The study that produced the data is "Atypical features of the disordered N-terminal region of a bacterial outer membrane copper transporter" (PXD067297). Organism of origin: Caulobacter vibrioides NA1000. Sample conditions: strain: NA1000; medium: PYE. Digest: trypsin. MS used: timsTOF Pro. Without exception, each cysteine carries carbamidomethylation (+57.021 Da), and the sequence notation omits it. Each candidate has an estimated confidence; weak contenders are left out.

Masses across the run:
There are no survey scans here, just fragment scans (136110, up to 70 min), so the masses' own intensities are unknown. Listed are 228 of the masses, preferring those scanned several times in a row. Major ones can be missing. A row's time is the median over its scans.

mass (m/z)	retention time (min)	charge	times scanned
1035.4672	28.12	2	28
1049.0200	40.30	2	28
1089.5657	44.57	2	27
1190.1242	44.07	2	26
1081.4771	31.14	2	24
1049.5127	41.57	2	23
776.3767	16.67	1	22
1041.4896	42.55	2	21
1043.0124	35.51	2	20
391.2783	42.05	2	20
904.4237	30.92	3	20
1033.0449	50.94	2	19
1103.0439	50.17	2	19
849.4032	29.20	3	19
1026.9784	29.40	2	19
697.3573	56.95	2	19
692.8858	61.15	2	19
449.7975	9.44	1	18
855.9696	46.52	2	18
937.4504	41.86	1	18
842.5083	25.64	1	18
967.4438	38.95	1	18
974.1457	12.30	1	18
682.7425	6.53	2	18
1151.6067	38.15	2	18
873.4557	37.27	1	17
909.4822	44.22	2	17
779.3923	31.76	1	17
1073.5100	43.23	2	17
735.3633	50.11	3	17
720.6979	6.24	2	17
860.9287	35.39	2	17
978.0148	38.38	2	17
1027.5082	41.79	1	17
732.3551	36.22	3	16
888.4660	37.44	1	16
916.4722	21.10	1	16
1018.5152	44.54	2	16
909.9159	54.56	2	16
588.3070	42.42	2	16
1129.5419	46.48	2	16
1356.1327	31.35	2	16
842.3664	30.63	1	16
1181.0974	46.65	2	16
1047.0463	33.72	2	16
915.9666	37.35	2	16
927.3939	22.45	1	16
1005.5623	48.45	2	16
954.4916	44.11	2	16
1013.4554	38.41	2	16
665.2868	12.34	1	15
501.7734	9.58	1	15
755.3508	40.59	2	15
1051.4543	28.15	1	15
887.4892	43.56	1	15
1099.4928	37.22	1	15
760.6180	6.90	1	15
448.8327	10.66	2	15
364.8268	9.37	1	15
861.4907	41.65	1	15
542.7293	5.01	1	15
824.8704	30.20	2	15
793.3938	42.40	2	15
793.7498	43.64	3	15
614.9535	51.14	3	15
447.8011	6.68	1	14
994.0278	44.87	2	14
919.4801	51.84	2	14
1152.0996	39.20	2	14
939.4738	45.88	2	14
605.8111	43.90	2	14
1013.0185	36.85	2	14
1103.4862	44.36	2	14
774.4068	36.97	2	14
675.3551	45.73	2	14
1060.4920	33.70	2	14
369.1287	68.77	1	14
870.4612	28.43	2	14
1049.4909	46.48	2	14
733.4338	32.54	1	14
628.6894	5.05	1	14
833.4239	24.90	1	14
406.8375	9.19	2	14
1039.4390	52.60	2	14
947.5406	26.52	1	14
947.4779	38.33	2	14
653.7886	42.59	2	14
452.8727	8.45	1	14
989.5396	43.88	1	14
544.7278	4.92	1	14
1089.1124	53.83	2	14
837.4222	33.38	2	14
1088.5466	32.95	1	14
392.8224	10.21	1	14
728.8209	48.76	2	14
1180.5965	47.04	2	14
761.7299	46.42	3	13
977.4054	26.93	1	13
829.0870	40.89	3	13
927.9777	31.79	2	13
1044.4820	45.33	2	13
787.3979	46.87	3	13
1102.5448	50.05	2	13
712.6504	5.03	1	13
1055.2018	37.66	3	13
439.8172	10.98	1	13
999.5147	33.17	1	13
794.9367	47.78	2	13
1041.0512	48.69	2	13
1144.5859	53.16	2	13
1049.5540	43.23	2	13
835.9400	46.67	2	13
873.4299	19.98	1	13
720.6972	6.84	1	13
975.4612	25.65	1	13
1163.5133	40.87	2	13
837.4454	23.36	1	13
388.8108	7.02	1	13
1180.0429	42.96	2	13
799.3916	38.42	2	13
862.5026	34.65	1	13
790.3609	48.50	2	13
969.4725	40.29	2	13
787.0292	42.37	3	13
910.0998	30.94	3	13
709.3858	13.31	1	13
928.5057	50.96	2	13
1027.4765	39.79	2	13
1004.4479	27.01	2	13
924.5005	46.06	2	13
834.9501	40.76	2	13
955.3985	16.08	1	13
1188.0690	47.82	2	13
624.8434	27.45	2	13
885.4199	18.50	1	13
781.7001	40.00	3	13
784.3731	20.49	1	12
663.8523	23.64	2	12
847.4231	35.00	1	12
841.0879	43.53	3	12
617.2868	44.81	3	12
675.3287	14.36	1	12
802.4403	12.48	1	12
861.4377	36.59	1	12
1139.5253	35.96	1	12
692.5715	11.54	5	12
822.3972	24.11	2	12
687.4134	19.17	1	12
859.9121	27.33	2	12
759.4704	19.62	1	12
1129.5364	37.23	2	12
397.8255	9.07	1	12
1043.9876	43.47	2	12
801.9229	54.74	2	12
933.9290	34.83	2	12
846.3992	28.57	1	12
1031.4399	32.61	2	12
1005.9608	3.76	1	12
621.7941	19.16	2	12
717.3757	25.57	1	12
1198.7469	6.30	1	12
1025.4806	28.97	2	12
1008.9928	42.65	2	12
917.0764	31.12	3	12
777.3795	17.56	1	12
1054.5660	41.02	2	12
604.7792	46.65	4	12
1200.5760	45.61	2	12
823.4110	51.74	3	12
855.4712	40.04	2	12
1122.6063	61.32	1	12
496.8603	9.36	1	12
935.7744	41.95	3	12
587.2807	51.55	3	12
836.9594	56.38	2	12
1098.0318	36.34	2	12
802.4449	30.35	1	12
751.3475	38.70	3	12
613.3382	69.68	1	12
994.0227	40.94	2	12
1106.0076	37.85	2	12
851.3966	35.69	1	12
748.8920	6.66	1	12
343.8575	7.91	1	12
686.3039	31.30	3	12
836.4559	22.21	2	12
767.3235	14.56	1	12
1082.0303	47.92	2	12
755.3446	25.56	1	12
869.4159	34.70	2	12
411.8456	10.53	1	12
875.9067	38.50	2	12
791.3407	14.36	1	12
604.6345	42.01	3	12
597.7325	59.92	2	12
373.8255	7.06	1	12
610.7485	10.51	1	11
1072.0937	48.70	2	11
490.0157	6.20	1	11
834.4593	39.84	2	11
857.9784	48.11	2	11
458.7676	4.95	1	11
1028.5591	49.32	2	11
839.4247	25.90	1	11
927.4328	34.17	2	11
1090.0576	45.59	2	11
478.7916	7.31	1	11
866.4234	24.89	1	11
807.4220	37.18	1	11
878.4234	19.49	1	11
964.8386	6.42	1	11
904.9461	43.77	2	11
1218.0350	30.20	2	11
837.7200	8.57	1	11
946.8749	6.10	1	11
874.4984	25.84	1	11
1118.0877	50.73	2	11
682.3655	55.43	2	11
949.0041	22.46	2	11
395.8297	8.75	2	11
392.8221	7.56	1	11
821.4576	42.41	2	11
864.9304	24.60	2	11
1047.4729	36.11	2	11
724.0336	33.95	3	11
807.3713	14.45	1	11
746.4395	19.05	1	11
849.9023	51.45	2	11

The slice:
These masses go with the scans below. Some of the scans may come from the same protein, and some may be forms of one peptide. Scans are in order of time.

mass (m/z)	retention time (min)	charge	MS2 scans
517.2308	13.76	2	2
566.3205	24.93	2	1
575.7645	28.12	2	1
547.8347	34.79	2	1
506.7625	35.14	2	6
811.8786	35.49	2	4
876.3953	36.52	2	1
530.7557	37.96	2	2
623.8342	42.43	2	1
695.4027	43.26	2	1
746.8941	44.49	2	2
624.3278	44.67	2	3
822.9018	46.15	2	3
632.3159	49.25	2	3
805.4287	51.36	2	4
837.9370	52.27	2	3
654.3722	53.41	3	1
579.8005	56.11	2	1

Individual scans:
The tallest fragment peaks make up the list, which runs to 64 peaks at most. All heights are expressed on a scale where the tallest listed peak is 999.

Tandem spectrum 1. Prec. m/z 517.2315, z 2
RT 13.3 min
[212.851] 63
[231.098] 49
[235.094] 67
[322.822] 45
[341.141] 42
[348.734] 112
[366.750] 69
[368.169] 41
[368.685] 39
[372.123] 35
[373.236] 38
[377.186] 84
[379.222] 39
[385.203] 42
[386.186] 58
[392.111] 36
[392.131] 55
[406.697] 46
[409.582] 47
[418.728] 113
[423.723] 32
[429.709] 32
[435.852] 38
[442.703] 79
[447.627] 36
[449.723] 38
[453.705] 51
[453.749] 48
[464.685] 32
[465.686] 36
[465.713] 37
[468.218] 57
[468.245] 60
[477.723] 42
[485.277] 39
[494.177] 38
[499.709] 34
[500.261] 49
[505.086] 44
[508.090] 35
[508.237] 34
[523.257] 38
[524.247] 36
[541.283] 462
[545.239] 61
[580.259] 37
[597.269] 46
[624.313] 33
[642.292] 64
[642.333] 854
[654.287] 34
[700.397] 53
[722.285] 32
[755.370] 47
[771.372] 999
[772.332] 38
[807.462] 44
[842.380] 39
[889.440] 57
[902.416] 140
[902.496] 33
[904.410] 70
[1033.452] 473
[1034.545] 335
Fragment ions: 771.372: y7, 642.333: y6, 1033.452: p, 541.283: y5, 902.416: y8, 377.186: y7-H2O(2+), 442.703: y8-H2O(2+), 235.094: a2, 392.131: b3, 231.098: int. Q[Deamidated]T, 722.285: b7
Hits:
* MMQ[Deamidated]TGATHR (very high)
From: Elongation factor 4 (lepA, B8H2Z7)

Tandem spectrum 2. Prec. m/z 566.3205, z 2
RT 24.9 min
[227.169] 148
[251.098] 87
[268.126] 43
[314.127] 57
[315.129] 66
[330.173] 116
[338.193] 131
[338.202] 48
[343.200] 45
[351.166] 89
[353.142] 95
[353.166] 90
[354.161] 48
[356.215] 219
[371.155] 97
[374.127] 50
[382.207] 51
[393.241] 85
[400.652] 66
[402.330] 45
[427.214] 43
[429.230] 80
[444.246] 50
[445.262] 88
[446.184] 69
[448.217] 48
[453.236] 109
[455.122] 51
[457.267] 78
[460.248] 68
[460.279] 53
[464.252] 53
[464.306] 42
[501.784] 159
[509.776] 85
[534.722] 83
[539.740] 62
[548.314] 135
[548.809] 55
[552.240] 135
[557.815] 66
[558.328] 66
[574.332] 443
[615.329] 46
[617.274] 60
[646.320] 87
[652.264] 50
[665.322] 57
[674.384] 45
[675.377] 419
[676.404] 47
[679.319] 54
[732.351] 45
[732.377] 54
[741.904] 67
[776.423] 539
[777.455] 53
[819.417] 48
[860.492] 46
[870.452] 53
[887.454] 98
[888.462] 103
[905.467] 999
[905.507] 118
Fragment ions: 905.467: y9, 776.423: y8, 574.332: y6, 675.377: y7, 356.215: b3, 338.193: y7(2+), 330.173: y3-NH3, 453.236: y9(2+), 888.462: y9-H2O 13C, 887.454: y9-H2O, 509.776: y10(2+), 457.267: b4, 557.815: p-NH3(2+), 338.202: b3-H2O, 615.329: b6
Hits:
* LIQ[Deamidated]TTGGLTAR (very high)
From: Elongation factor 4 (lepA, B8H2Z7)

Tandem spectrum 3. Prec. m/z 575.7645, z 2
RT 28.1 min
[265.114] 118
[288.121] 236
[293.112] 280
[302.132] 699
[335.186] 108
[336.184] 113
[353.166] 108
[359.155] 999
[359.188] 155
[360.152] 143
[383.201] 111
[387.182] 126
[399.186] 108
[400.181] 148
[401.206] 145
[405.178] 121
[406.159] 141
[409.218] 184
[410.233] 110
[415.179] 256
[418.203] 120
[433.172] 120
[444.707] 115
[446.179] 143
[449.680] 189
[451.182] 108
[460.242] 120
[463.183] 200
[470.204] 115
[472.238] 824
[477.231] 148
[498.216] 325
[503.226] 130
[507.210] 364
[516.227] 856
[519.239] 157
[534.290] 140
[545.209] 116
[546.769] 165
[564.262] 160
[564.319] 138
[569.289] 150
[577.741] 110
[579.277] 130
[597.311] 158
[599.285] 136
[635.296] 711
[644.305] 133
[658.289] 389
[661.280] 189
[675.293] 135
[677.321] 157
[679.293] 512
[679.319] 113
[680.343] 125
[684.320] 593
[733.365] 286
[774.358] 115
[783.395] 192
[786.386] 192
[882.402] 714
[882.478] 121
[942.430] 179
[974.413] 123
Fragment ions: 359.155: y4, 516.227: b5, 472.238: y5, 635.296: y6, 302.132: y3, 679.293: b6, 507.210: int. DVEY, 498.216: b5-H2O, 288.121: b3, 661.280: b6-H2O, 359.188: a4, 387.182: b4, 774.358: b7-H2O
Hits:
* ATDVEYLGPGE (very high)
From: Elongation factor 4 (lepA, B8H2Z7)

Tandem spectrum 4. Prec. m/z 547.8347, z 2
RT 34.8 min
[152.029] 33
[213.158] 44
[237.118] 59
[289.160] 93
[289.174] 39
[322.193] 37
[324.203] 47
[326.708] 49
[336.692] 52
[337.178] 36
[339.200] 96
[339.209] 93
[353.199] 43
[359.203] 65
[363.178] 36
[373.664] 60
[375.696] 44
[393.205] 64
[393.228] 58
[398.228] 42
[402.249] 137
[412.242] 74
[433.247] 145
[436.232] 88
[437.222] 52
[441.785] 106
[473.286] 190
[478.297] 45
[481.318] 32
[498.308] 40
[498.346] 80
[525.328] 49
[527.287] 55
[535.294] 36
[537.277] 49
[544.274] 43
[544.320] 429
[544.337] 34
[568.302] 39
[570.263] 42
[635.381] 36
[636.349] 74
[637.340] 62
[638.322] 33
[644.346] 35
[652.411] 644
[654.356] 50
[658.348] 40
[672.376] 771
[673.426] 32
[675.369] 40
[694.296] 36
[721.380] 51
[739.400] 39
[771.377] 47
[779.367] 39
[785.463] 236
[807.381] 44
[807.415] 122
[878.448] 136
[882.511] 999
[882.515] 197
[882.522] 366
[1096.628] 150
Fragment ions: 672.376: y7, 544.320: y6, 785.463: y8, 882.515: y9, 473.286: y5, 433.247: y9-NH3(2+), 402.249: y4, 339.200: int. PIQ, 289.160: y3, 393.228: y8(2+), 527.287: y6-NH3, 336.692: y7(2+), 213.158: b2, 498.308: y10(2+)
Hits:
* VIPIQAAIGGR (very high)
From: Elongation factor 4 (lepA, B8H2Z7)

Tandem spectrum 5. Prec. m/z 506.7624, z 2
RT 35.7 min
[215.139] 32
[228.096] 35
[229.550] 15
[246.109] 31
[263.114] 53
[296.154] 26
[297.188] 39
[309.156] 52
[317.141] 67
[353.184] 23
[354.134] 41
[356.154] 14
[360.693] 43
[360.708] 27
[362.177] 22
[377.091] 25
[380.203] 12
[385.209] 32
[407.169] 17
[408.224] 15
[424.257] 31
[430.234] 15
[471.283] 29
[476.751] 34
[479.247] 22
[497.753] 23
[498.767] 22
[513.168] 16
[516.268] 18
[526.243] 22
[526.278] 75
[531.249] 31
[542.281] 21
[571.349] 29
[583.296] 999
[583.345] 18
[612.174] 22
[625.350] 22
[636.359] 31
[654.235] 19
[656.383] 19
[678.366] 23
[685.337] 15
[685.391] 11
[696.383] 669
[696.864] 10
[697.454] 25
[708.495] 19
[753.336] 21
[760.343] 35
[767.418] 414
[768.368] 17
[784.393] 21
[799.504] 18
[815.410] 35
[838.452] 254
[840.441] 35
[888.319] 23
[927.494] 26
Fragment ions: 583.296: y5, 696.383: y6, 767.418: y7, 838.452: y8, 526.278: y4, 317.141: b4, 228.096: b3-H2O, 246.109: b3, 497.753: p-H2O(2+), 362.177: y3-NH3, 430.234: b5
Hits:
* SSAALGFGFR (very high)
From: Elongation factor 4 (lepA, B8H2Z7)

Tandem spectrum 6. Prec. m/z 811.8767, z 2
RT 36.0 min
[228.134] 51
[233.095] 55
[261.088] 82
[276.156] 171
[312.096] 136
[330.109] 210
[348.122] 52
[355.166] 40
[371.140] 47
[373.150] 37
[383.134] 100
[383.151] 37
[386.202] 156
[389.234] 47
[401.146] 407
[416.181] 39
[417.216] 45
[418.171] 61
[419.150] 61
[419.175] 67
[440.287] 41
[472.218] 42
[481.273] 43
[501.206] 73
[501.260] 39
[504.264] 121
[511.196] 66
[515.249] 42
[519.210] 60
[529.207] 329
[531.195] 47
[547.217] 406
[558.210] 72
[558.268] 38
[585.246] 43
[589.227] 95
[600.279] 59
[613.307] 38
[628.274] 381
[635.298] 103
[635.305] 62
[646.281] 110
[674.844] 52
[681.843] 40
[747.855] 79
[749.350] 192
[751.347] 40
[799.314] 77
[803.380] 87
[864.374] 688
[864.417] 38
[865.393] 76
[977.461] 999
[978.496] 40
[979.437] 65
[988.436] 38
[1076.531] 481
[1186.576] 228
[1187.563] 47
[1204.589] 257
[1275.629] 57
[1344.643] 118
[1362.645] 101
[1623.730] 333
Fragment ions: 977.461: y8, 864.374: y7, 1076.531: y9, 401.146: b4-H2O, 547.217: b5, 628.274: b6-H2O, 529.207: b5-H2O, 1204.589: y10, 1186.576: y10-H2O, 330.109: b3-H2O, 749.350: y6, 276.156: y2, 386.202: int. SAQV, 504.264: y4, 1344.643: y12-H2O, 646.281: b6, 1362.645: y12, 261.088: b2, 635.305: y5, 1275.629: y11, 233.095: a2, 348.122: b3, 228.134: int. QV, 1187.563: y10-NH3, 389.234: y3, 681.843: y12(2+), 988.436: b9
Hits:
* EMSAQVLDNMDIEK (very high)
From: Elongation factor 4 (lepA, B8H2Z7)

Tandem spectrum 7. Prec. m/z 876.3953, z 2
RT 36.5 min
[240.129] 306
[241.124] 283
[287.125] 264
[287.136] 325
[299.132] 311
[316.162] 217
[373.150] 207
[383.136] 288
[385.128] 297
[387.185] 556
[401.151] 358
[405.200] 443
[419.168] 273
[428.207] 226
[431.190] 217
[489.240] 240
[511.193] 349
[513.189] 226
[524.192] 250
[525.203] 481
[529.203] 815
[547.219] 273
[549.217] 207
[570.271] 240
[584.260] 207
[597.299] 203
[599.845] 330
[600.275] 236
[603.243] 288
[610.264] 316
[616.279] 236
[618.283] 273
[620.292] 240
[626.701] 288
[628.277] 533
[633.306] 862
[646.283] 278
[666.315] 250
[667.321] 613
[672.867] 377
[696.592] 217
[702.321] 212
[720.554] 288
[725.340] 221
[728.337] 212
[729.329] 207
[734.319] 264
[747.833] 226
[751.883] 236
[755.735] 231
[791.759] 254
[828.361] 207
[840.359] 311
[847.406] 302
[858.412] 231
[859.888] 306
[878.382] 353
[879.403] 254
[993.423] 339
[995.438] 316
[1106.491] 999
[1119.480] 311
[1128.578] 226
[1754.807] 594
Compared with scan 6, the neutral mass is about 129.04 Da heavier. Recurring here: scan 6's b5 and b6. Moved by the same mass: scan 6's y2 to 405.200 (y3 here), y4 to 633.306 (y5 here), y6 to 878.382 (y7 here), y7 to 993.423 (y8 here), y8 to 1106.491 (y9 here).
Fragment ions: 1106.491: y9, 633.306: y5, 529.203: b5-H2O, 667.321: y11(2+), 387.185: y3-H2O, 628.277: b6-H2O, 405.200: y3, 401.151: b4-H2O, 878.382: y7, 993.423: y8, 287.136: int. SAQ, 1119.480: b10, 646.283: b6, 419.168: b4, 547.219: b5, 616.279: y5-NH3, 431.190: y7-NH3(2+)
Hits:
* EMSAQVLDNMDIEKE (very high)
From: Elongation factor 4 (lepA, B8H2Z7)

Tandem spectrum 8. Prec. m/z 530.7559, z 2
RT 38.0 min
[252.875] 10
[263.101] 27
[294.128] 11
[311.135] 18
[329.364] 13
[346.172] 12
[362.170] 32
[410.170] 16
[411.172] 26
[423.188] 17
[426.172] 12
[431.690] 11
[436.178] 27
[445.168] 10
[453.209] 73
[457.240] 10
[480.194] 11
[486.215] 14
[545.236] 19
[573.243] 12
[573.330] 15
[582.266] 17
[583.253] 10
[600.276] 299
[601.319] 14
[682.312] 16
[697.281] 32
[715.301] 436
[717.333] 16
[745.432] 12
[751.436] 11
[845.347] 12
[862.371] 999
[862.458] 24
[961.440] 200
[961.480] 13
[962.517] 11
Fragment ions: 862.371: y6, 715.301: y5, 600.276: y4, 961.440: y7, 453.209: y3, 362.170: int. VFD, 263.101: int. FD, 436.178: y3-NH3, 582.266: y4-H2O, 410.170: int. FDF, 845.347: y6-NH3, 431.690: y6(2+), 583.253: y4-NH3
Hits:
* VVFDFYDR (very high)
From: Elongation factor 4 (lepA, B8H2Z7)

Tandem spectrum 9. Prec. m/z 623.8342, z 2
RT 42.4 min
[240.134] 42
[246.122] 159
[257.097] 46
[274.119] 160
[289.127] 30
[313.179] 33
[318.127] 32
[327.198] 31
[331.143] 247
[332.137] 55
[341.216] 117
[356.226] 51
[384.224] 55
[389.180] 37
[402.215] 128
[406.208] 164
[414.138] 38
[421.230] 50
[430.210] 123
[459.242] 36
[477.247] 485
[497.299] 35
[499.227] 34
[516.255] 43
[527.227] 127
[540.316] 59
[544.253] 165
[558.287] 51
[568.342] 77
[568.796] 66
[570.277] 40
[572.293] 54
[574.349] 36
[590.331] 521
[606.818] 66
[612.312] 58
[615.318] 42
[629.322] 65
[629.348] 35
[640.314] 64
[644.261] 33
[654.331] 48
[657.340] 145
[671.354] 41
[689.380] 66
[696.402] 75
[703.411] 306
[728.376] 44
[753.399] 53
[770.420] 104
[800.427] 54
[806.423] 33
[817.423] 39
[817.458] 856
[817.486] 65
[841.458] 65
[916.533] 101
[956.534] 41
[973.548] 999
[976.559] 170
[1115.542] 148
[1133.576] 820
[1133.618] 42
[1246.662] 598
Fragment ions: 973.548: y9, 817.458: y7, 1133.576: y10, 1246.662: p, 590.331: y5, 477.247: y4, 703.411: y6, 331.143: b3, 544.253: b5, 406.208: y3, 274.119: b2, 657.340: b6, 402.215: a4, 527.227: b5-NH3, 430.210: b4, 341.216: int. NLL, 770.420: b7, 916.533: y8, 841.458: b8, 640.314: b6-NH3, 384.224: int. GVNL, 800.427: y7-NH3, 753.399: b7-NH3, 516.255: a5, 615.318: p-NH3(2+), 389.180: y3-NH3
Hits:
* LCGVNLLAQMK (very high)
From: Endoribonuclease L-PSP (CCNA_02241, A0A0H3CA66)

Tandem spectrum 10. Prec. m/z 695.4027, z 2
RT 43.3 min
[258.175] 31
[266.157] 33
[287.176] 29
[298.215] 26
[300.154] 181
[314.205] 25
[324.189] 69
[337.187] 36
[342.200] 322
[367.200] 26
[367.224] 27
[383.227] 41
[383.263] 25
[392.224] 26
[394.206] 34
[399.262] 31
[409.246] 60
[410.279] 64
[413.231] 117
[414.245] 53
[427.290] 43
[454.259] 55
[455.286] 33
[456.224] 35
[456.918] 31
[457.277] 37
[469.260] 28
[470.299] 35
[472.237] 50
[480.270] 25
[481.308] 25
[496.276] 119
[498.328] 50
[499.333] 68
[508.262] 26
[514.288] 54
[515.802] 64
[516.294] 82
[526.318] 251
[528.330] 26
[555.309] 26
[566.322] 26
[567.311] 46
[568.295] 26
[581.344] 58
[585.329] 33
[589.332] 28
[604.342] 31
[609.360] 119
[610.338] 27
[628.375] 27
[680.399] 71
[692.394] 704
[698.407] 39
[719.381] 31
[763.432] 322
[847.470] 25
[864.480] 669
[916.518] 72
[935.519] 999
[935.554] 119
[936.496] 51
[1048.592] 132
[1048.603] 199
Fragment ions: 935.519: y9, 692.394: y6, 864.480: y8, 342.200: b3, 763.432: y7, 526.318: b5, 1048.603: y10, 609.360: b6-H2O, 516.294: y10-NH3(2+), 680.399: b7-H2O, 324.189: b3-H2O, 515.802: y10-H2O(2+), 409.246: y3, 581.344: y11(2+), 498.328: a5, 427.290: a4, 383.227: int. PSVV, 698.407: b7, 455.286: b4, 399.262: int. LIAT, 314.205: a3
Hits:
* LDLIATAPSVVYK (very high)
From: Elongation factor 4 (lepA, B8H2Z7)

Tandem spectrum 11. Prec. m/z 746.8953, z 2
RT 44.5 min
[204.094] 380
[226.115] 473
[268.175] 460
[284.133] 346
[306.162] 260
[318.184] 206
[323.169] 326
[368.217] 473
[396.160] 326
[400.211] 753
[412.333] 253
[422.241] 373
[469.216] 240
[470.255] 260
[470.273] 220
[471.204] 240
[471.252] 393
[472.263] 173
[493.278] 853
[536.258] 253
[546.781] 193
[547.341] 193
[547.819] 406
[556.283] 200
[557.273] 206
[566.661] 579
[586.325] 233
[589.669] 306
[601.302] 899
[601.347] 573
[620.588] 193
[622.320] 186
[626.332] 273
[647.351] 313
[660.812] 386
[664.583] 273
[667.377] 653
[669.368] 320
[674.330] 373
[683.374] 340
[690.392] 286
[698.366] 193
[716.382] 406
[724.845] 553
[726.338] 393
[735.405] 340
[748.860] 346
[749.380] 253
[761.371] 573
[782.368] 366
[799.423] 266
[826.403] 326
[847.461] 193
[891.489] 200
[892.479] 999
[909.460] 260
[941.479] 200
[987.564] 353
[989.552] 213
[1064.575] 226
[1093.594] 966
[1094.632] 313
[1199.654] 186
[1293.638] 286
Fragment ions: 892.479: y9, 601.302: b6, 400.211: y4, 667.377: y7, 471.252: y5, 204.094: y2, 826.403: b8, 698.366: b7
Hits:
* AMGVELPQPVAPVAN (moderate)
From: Endoribonuclease L-PSP (CCNA_02241, A0A0H3CA66), if the peptide is right

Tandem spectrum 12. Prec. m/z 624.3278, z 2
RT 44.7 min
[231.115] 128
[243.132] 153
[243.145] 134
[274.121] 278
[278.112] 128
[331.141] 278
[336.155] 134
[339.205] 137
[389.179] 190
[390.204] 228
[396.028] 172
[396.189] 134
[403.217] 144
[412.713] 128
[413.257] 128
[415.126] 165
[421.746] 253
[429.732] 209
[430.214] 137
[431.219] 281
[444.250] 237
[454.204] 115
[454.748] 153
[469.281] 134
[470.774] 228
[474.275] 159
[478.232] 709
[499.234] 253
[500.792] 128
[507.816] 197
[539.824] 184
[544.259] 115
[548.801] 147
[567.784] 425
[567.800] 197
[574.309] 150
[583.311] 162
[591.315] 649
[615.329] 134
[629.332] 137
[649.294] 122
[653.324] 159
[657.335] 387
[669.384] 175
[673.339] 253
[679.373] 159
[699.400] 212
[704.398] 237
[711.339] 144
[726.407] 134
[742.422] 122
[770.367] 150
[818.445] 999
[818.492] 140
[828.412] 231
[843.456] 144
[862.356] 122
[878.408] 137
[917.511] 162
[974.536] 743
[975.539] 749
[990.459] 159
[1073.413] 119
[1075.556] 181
Compared with scan 9, this peptide measures about 0.99 Da heavier. The peaks in common include scan 9's b2, b3, b4, b5 and b6. Shifted by that mass: scan 9's y4 to 478.232, y5 to 591.315, y6 to 704.398, y7 to 818.445, y8 to 917.511.
Fragment ions: 818.445: y7, 975.539: y9 13C, 974.536: y9, 478.232: y4, 591.315: y5, 567.784: y10(2+), 657.335: b6, 274.121: b2, 331.141: b3, 704.398: y6, 917.511: y8, 430.214: b4, 615.329: p-H2O(2+), 544.259: b5
Hits:
* LCGVNLLAQ[Deamidated]MK (high)
From: Endoribonuclease L-PSP (CCNA_02241, A0A0H3CA66)

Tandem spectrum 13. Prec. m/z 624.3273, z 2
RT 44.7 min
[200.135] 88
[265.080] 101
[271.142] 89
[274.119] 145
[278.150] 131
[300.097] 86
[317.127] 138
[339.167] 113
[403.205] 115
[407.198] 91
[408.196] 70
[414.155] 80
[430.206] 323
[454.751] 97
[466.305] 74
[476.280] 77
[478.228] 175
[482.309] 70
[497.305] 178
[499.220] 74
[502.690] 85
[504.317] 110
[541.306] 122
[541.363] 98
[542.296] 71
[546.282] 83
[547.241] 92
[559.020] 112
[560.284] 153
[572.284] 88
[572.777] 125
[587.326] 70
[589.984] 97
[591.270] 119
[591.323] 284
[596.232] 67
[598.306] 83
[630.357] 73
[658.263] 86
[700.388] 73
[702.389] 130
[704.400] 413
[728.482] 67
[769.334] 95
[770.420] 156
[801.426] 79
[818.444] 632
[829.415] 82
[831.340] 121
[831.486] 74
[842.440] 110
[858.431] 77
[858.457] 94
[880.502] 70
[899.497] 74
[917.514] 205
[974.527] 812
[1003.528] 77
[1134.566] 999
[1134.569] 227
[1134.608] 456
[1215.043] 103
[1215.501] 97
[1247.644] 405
Same precursor as scan 12 and at about the same time. Shared peaks include that scan's b2, b4, y4, y5, y6, y7, y8 and y9.
Fragment ions: 1134.566: y10, 974.527: y9, 818.444: y7, 704.400: y6, 1247.644: p, 430.206: b4, 591.323: y5, 917.514: y8, 478.228: y4, 770.420: b7, 274.119: b2, 317.127: int. CGV, 278.150: y2, 407.198: y3, 801.426: y7-NH3
Hits:
* LCGVNLLAQ[Deamidated]MK (very high)
From: Endoribonuclease L-PSP (CCNA_02241, A0A0H3CA66)

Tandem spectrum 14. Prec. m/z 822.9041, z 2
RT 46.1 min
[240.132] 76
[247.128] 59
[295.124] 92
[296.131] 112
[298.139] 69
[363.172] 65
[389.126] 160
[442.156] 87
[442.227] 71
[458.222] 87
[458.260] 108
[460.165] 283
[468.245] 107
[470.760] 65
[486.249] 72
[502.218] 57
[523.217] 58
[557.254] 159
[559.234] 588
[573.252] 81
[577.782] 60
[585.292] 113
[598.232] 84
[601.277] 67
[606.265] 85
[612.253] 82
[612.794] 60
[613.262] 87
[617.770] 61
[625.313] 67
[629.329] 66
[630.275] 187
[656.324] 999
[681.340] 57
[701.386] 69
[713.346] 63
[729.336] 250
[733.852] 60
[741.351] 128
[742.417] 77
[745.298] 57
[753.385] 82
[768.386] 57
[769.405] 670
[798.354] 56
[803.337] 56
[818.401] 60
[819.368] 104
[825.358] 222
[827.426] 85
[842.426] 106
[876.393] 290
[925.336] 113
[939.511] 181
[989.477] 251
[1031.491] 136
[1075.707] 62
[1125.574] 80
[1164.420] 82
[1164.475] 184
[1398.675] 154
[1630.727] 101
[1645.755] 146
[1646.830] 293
Fragment ions: 656.324: b6, 769.405: b7, 876.393: y9, 989.477: y10, 939.511: b9, 389.126: int. DASD, 557.254: b5, 1398.675: b14, 819.368: y8, 573.252: y6-H2O, 1125.574: b11, 442.227: b4, 247.128: y2, 502.218: y5-H2O
Hits:
* AQIEDVIGLDASDAVE (very high)
From: Elongation factor 4 (lepA, B8H2Z7)

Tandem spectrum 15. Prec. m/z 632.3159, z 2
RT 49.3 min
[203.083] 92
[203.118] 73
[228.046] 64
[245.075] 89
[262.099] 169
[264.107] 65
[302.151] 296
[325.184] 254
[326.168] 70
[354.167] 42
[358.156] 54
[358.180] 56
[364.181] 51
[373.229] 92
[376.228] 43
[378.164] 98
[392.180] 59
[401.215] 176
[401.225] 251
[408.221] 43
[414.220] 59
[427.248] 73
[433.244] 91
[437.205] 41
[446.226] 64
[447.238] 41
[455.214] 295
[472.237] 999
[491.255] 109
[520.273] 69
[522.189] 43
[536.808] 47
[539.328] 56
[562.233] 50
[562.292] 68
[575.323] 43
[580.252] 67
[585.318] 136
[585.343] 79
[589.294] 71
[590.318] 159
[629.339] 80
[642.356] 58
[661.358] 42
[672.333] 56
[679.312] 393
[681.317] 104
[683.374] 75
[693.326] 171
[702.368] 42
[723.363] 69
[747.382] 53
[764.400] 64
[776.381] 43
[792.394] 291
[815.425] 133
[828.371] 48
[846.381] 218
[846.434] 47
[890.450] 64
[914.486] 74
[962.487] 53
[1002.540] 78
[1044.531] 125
Fragment ions: 472.237: y4, 679.312: b6, 302.151: b3, 455.214: y4-NH3, 792.394: b7, 325.184: int. PLN, 401.225: b4, 846.381: y7-NH3, 262.099: y2, 585.318: y5, 1044.531: y9-NH3, 378.164: int. VYD, 203.083: b2, 245.075: y2-NH3, 1002.540: b9, 326.168: int. DLP, 764.400: a7, 392.180: int. YDL, 358.156: y3-NH3, 962.487: y8
Hits:
* AMVVYDLPLNE (very high)
From: Elongation factor 4 (lepA, B8H2Z7)

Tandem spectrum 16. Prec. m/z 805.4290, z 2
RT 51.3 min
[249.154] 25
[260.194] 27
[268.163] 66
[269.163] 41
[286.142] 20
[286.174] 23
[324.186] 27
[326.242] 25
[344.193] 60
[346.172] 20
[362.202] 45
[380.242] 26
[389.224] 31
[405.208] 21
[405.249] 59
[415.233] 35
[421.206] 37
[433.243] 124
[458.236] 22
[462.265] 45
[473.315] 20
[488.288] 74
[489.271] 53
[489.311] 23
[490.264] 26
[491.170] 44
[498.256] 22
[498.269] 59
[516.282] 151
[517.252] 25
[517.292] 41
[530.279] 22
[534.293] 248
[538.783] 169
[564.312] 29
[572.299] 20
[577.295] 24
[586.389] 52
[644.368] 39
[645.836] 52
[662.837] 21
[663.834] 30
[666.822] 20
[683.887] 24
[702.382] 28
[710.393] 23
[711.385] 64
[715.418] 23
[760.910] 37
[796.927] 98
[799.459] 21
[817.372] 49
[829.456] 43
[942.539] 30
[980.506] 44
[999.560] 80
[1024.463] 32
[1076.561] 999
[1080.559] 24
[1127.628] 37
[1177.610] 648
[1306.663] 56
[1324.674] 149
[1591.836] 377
Fragment ions: 1076.561: y10, 1177.610: y11, 534.293: b5, 538.783: y10(2+), 516.282: b5-H2O, 1324.674: y12, 433.243: b4, 796.927: p-NH3(2+), 268.163: b3-H2O, 405.249: a4, 1306.663: y12-H2O, 586.389: y6, 760.910: y14-H2O(2+), 415.233: b4-H2O, 1024.463: b9, 260.194: y2, 490.264: y9(2+), 286.174: b3, 710.393: y13-H2O(2+), 530.279: y10-NH3(2+), 662.837: y12(2+), 473.315: y5, 346.172: int. FTP
Hits:
* ATIFTPDDYLGGVIK (very high)
From: Elongation factor 4 (lepA, B8H2Z7)

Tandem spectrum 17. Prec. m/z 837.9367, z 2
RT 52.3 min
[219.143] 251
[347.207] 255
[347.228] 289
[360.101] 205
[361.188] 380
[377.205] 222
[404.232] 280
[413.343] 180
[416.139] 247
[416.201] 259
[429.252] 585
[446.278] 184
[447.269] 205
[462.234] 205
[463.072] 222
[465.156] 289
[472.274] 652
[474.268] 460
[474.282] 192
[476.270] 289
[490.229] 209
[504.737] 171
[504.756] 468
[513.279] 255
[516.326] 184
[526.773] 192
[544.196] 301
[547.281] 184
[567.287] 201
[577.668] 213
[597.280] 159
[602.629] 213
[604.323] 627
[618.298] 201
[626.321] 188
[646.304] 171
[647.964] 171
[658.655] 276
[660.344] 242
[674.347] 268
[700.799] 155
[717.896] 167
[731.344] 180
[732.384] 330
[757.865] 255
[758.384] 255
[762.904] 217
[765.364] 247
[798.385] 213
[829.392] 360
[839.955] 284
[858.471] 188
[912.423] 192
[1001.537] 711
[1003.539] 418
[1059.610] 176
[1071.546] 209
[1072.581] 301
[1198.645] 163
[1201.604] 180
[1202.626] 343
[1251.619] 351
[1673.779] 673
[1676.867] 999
Fragment ions: 472.274: y4, 474.268: b5, 674.347: b7, 1201.604: y11
Hits:
* LGGFVQ[Deamidated]AGPDFIDIPK (low)
From: Endoribonuclease L-PSP (CCNA_02241, A0A0H3CA66), if the peptide is right

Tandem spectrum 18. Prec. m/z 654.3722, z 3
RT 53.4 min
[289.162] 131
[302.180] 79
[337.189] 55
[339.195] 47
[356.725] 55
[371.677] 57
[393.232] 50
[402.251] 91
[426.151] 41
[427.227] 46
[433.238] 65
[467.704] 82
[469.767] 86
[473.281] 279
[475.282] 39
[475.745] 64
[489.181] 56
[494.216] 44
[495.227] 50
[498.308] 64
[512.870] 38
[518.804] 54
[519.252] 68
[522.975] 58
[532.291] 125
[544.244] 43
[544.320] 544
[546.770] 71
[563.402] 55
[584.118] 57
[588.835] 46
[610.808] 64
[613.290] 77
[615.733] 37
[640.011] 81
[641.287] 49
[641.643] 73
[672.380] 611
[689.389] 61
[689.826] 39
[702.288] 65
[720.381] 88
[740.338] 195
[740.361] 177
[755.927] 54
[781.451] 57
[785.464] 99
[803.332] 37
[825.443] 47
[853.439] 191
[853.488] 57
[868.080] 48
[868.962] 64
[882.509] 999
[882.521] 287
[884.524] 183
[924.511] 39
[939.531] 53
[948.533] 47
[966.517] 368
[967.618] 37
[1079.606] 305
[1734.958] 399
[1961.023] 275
Relative to scan 4, this peptide measures about 866.44 Da heavier. Recurring here: that scan's y4, y5, y6, y7, y8, y8(2+), y9 and y10(2+). Shifted by that mass: scan 4's b2 to 1079.606 (b9 here).
Fragment ions: 672.380: y7, 544.320: y6, 1734.958: y16, 966.517: b8, 1079.606: b9, 882.521: y9, 473.281: y5, 740.361: int. PQHMFV, 289.162: y3, 785.464: y8, 402.251: y4, 720.381: b6, 498.308: y10(2+), 393.232: y8(2+), 641.287: int. PQHMF, 588.835: b10(2+), 494.216: int. PQHM, 924.511: y17(2+)
Hits:
* LIPQHMFVIPIQAAIGGR (very high)
From: Elongation factor 4 (lepA, B8H2Z7)

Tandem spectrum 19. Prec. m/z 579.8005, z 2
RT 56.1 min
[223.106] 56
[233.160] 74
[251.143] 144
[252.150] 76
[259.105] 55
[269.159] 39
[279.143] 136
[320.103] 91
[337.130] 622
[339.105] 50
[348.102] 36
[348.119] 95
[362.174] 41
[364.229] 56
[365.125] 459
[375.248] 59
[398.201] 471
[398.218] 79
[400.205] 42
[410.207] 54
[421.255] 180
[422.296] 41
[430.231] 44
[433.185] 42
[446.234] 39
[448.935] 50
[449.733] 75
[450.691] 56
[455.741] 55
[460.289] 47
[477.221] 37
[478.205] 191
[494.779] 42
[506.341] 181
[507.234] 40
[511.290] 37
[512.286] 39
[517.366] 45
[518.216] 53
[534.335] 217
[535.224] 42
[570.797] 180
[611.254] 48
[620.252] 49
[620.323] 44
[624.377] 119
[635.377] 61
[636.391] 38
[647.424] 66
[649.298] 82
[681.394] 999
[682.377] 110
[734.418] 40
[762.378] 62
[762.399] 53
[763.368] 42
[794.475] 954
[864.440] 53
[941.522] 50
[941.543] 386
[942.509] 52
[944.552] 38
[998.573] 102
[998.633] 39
Fragment ions: 681.394: y6, 794.475: y7, 337.130: a3, 398.201: y3, 365.125: b3, 941.543: y8, 478.205: b4, 421.255: int. GLLH, 570.797: p-H2O(2+), 624.377: y5, 998.573: y9, 449.733: b8(2+), 535.224: b5, 507.234: a5, 511.290: y4
Hits:
* CGFLGLLHLE (very high)
From: Elongation factor 4 (lepA, B8H2Z7)

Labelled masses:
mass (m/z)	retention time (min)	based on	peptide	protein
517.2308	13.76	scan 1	MMQ[Deamidated]TGATHR	lepA
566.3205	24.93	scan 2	LIQ[Deamidated]TTGGLTAR	lepA
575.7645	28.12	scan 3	ATDVEYLGPGE	lepA
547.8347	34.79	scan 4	VIPIQAAIGGR	lepA
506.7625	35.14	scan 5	SSAALGFGFR	lepA
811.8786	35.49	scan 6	EMSAQVLDNMDIEK	lepA
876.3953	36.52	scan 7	EMSAQVLDNMDIEKE	lepA
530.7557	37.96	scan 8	VVFDFYDR	lepA
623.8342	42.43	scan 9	LCGVNLLAQMK	Endoribonuclease L-PSP (A0A0H3CA66)
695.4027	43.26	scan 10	LDLIATAPSVVYK	lepA
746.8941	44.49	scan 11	AMGVELPQPVAPVAN (uncertain)	Endoribonuclease L-PSP (A0A0H3CA66), if the peptide is right
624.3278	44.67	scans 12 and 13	LCGVNLLAQ[Deamidated]MK	Endoribonuclease L-PSP (A0A0H3CA66)
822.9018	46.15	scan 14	AQIEDVIGLDASDAVE	lepA
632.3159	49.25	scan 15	AMVVYDLPLNE	lepA
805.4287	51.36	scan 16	ATIFTPDDYLGGVIK	lepA
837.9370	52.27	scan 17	LGGFVQ[Deamidated]AGPDFIDIPK (only a guess)	Endoribonuclease L-PSP (A0A0H3CA66), if the peptide is right
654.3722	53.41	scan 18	LIPQHMFVIPIQAAIGGR	lepA
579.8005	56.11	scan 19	CGFLGLLHLE	lepA

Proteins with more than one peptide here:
- Scans 1, 2, 3, 4, 5, 6, 7, 8, 10, 14, 15, 16, 18 and 19: 14 peptides of Elongation factor 4 (lepA, B8H2Z7). These scans cover residues 29-54, 150-165, 230-238, 249-259, 335-354, 366-378, 411-425, 444-462 and 523-540 of its 602 residues.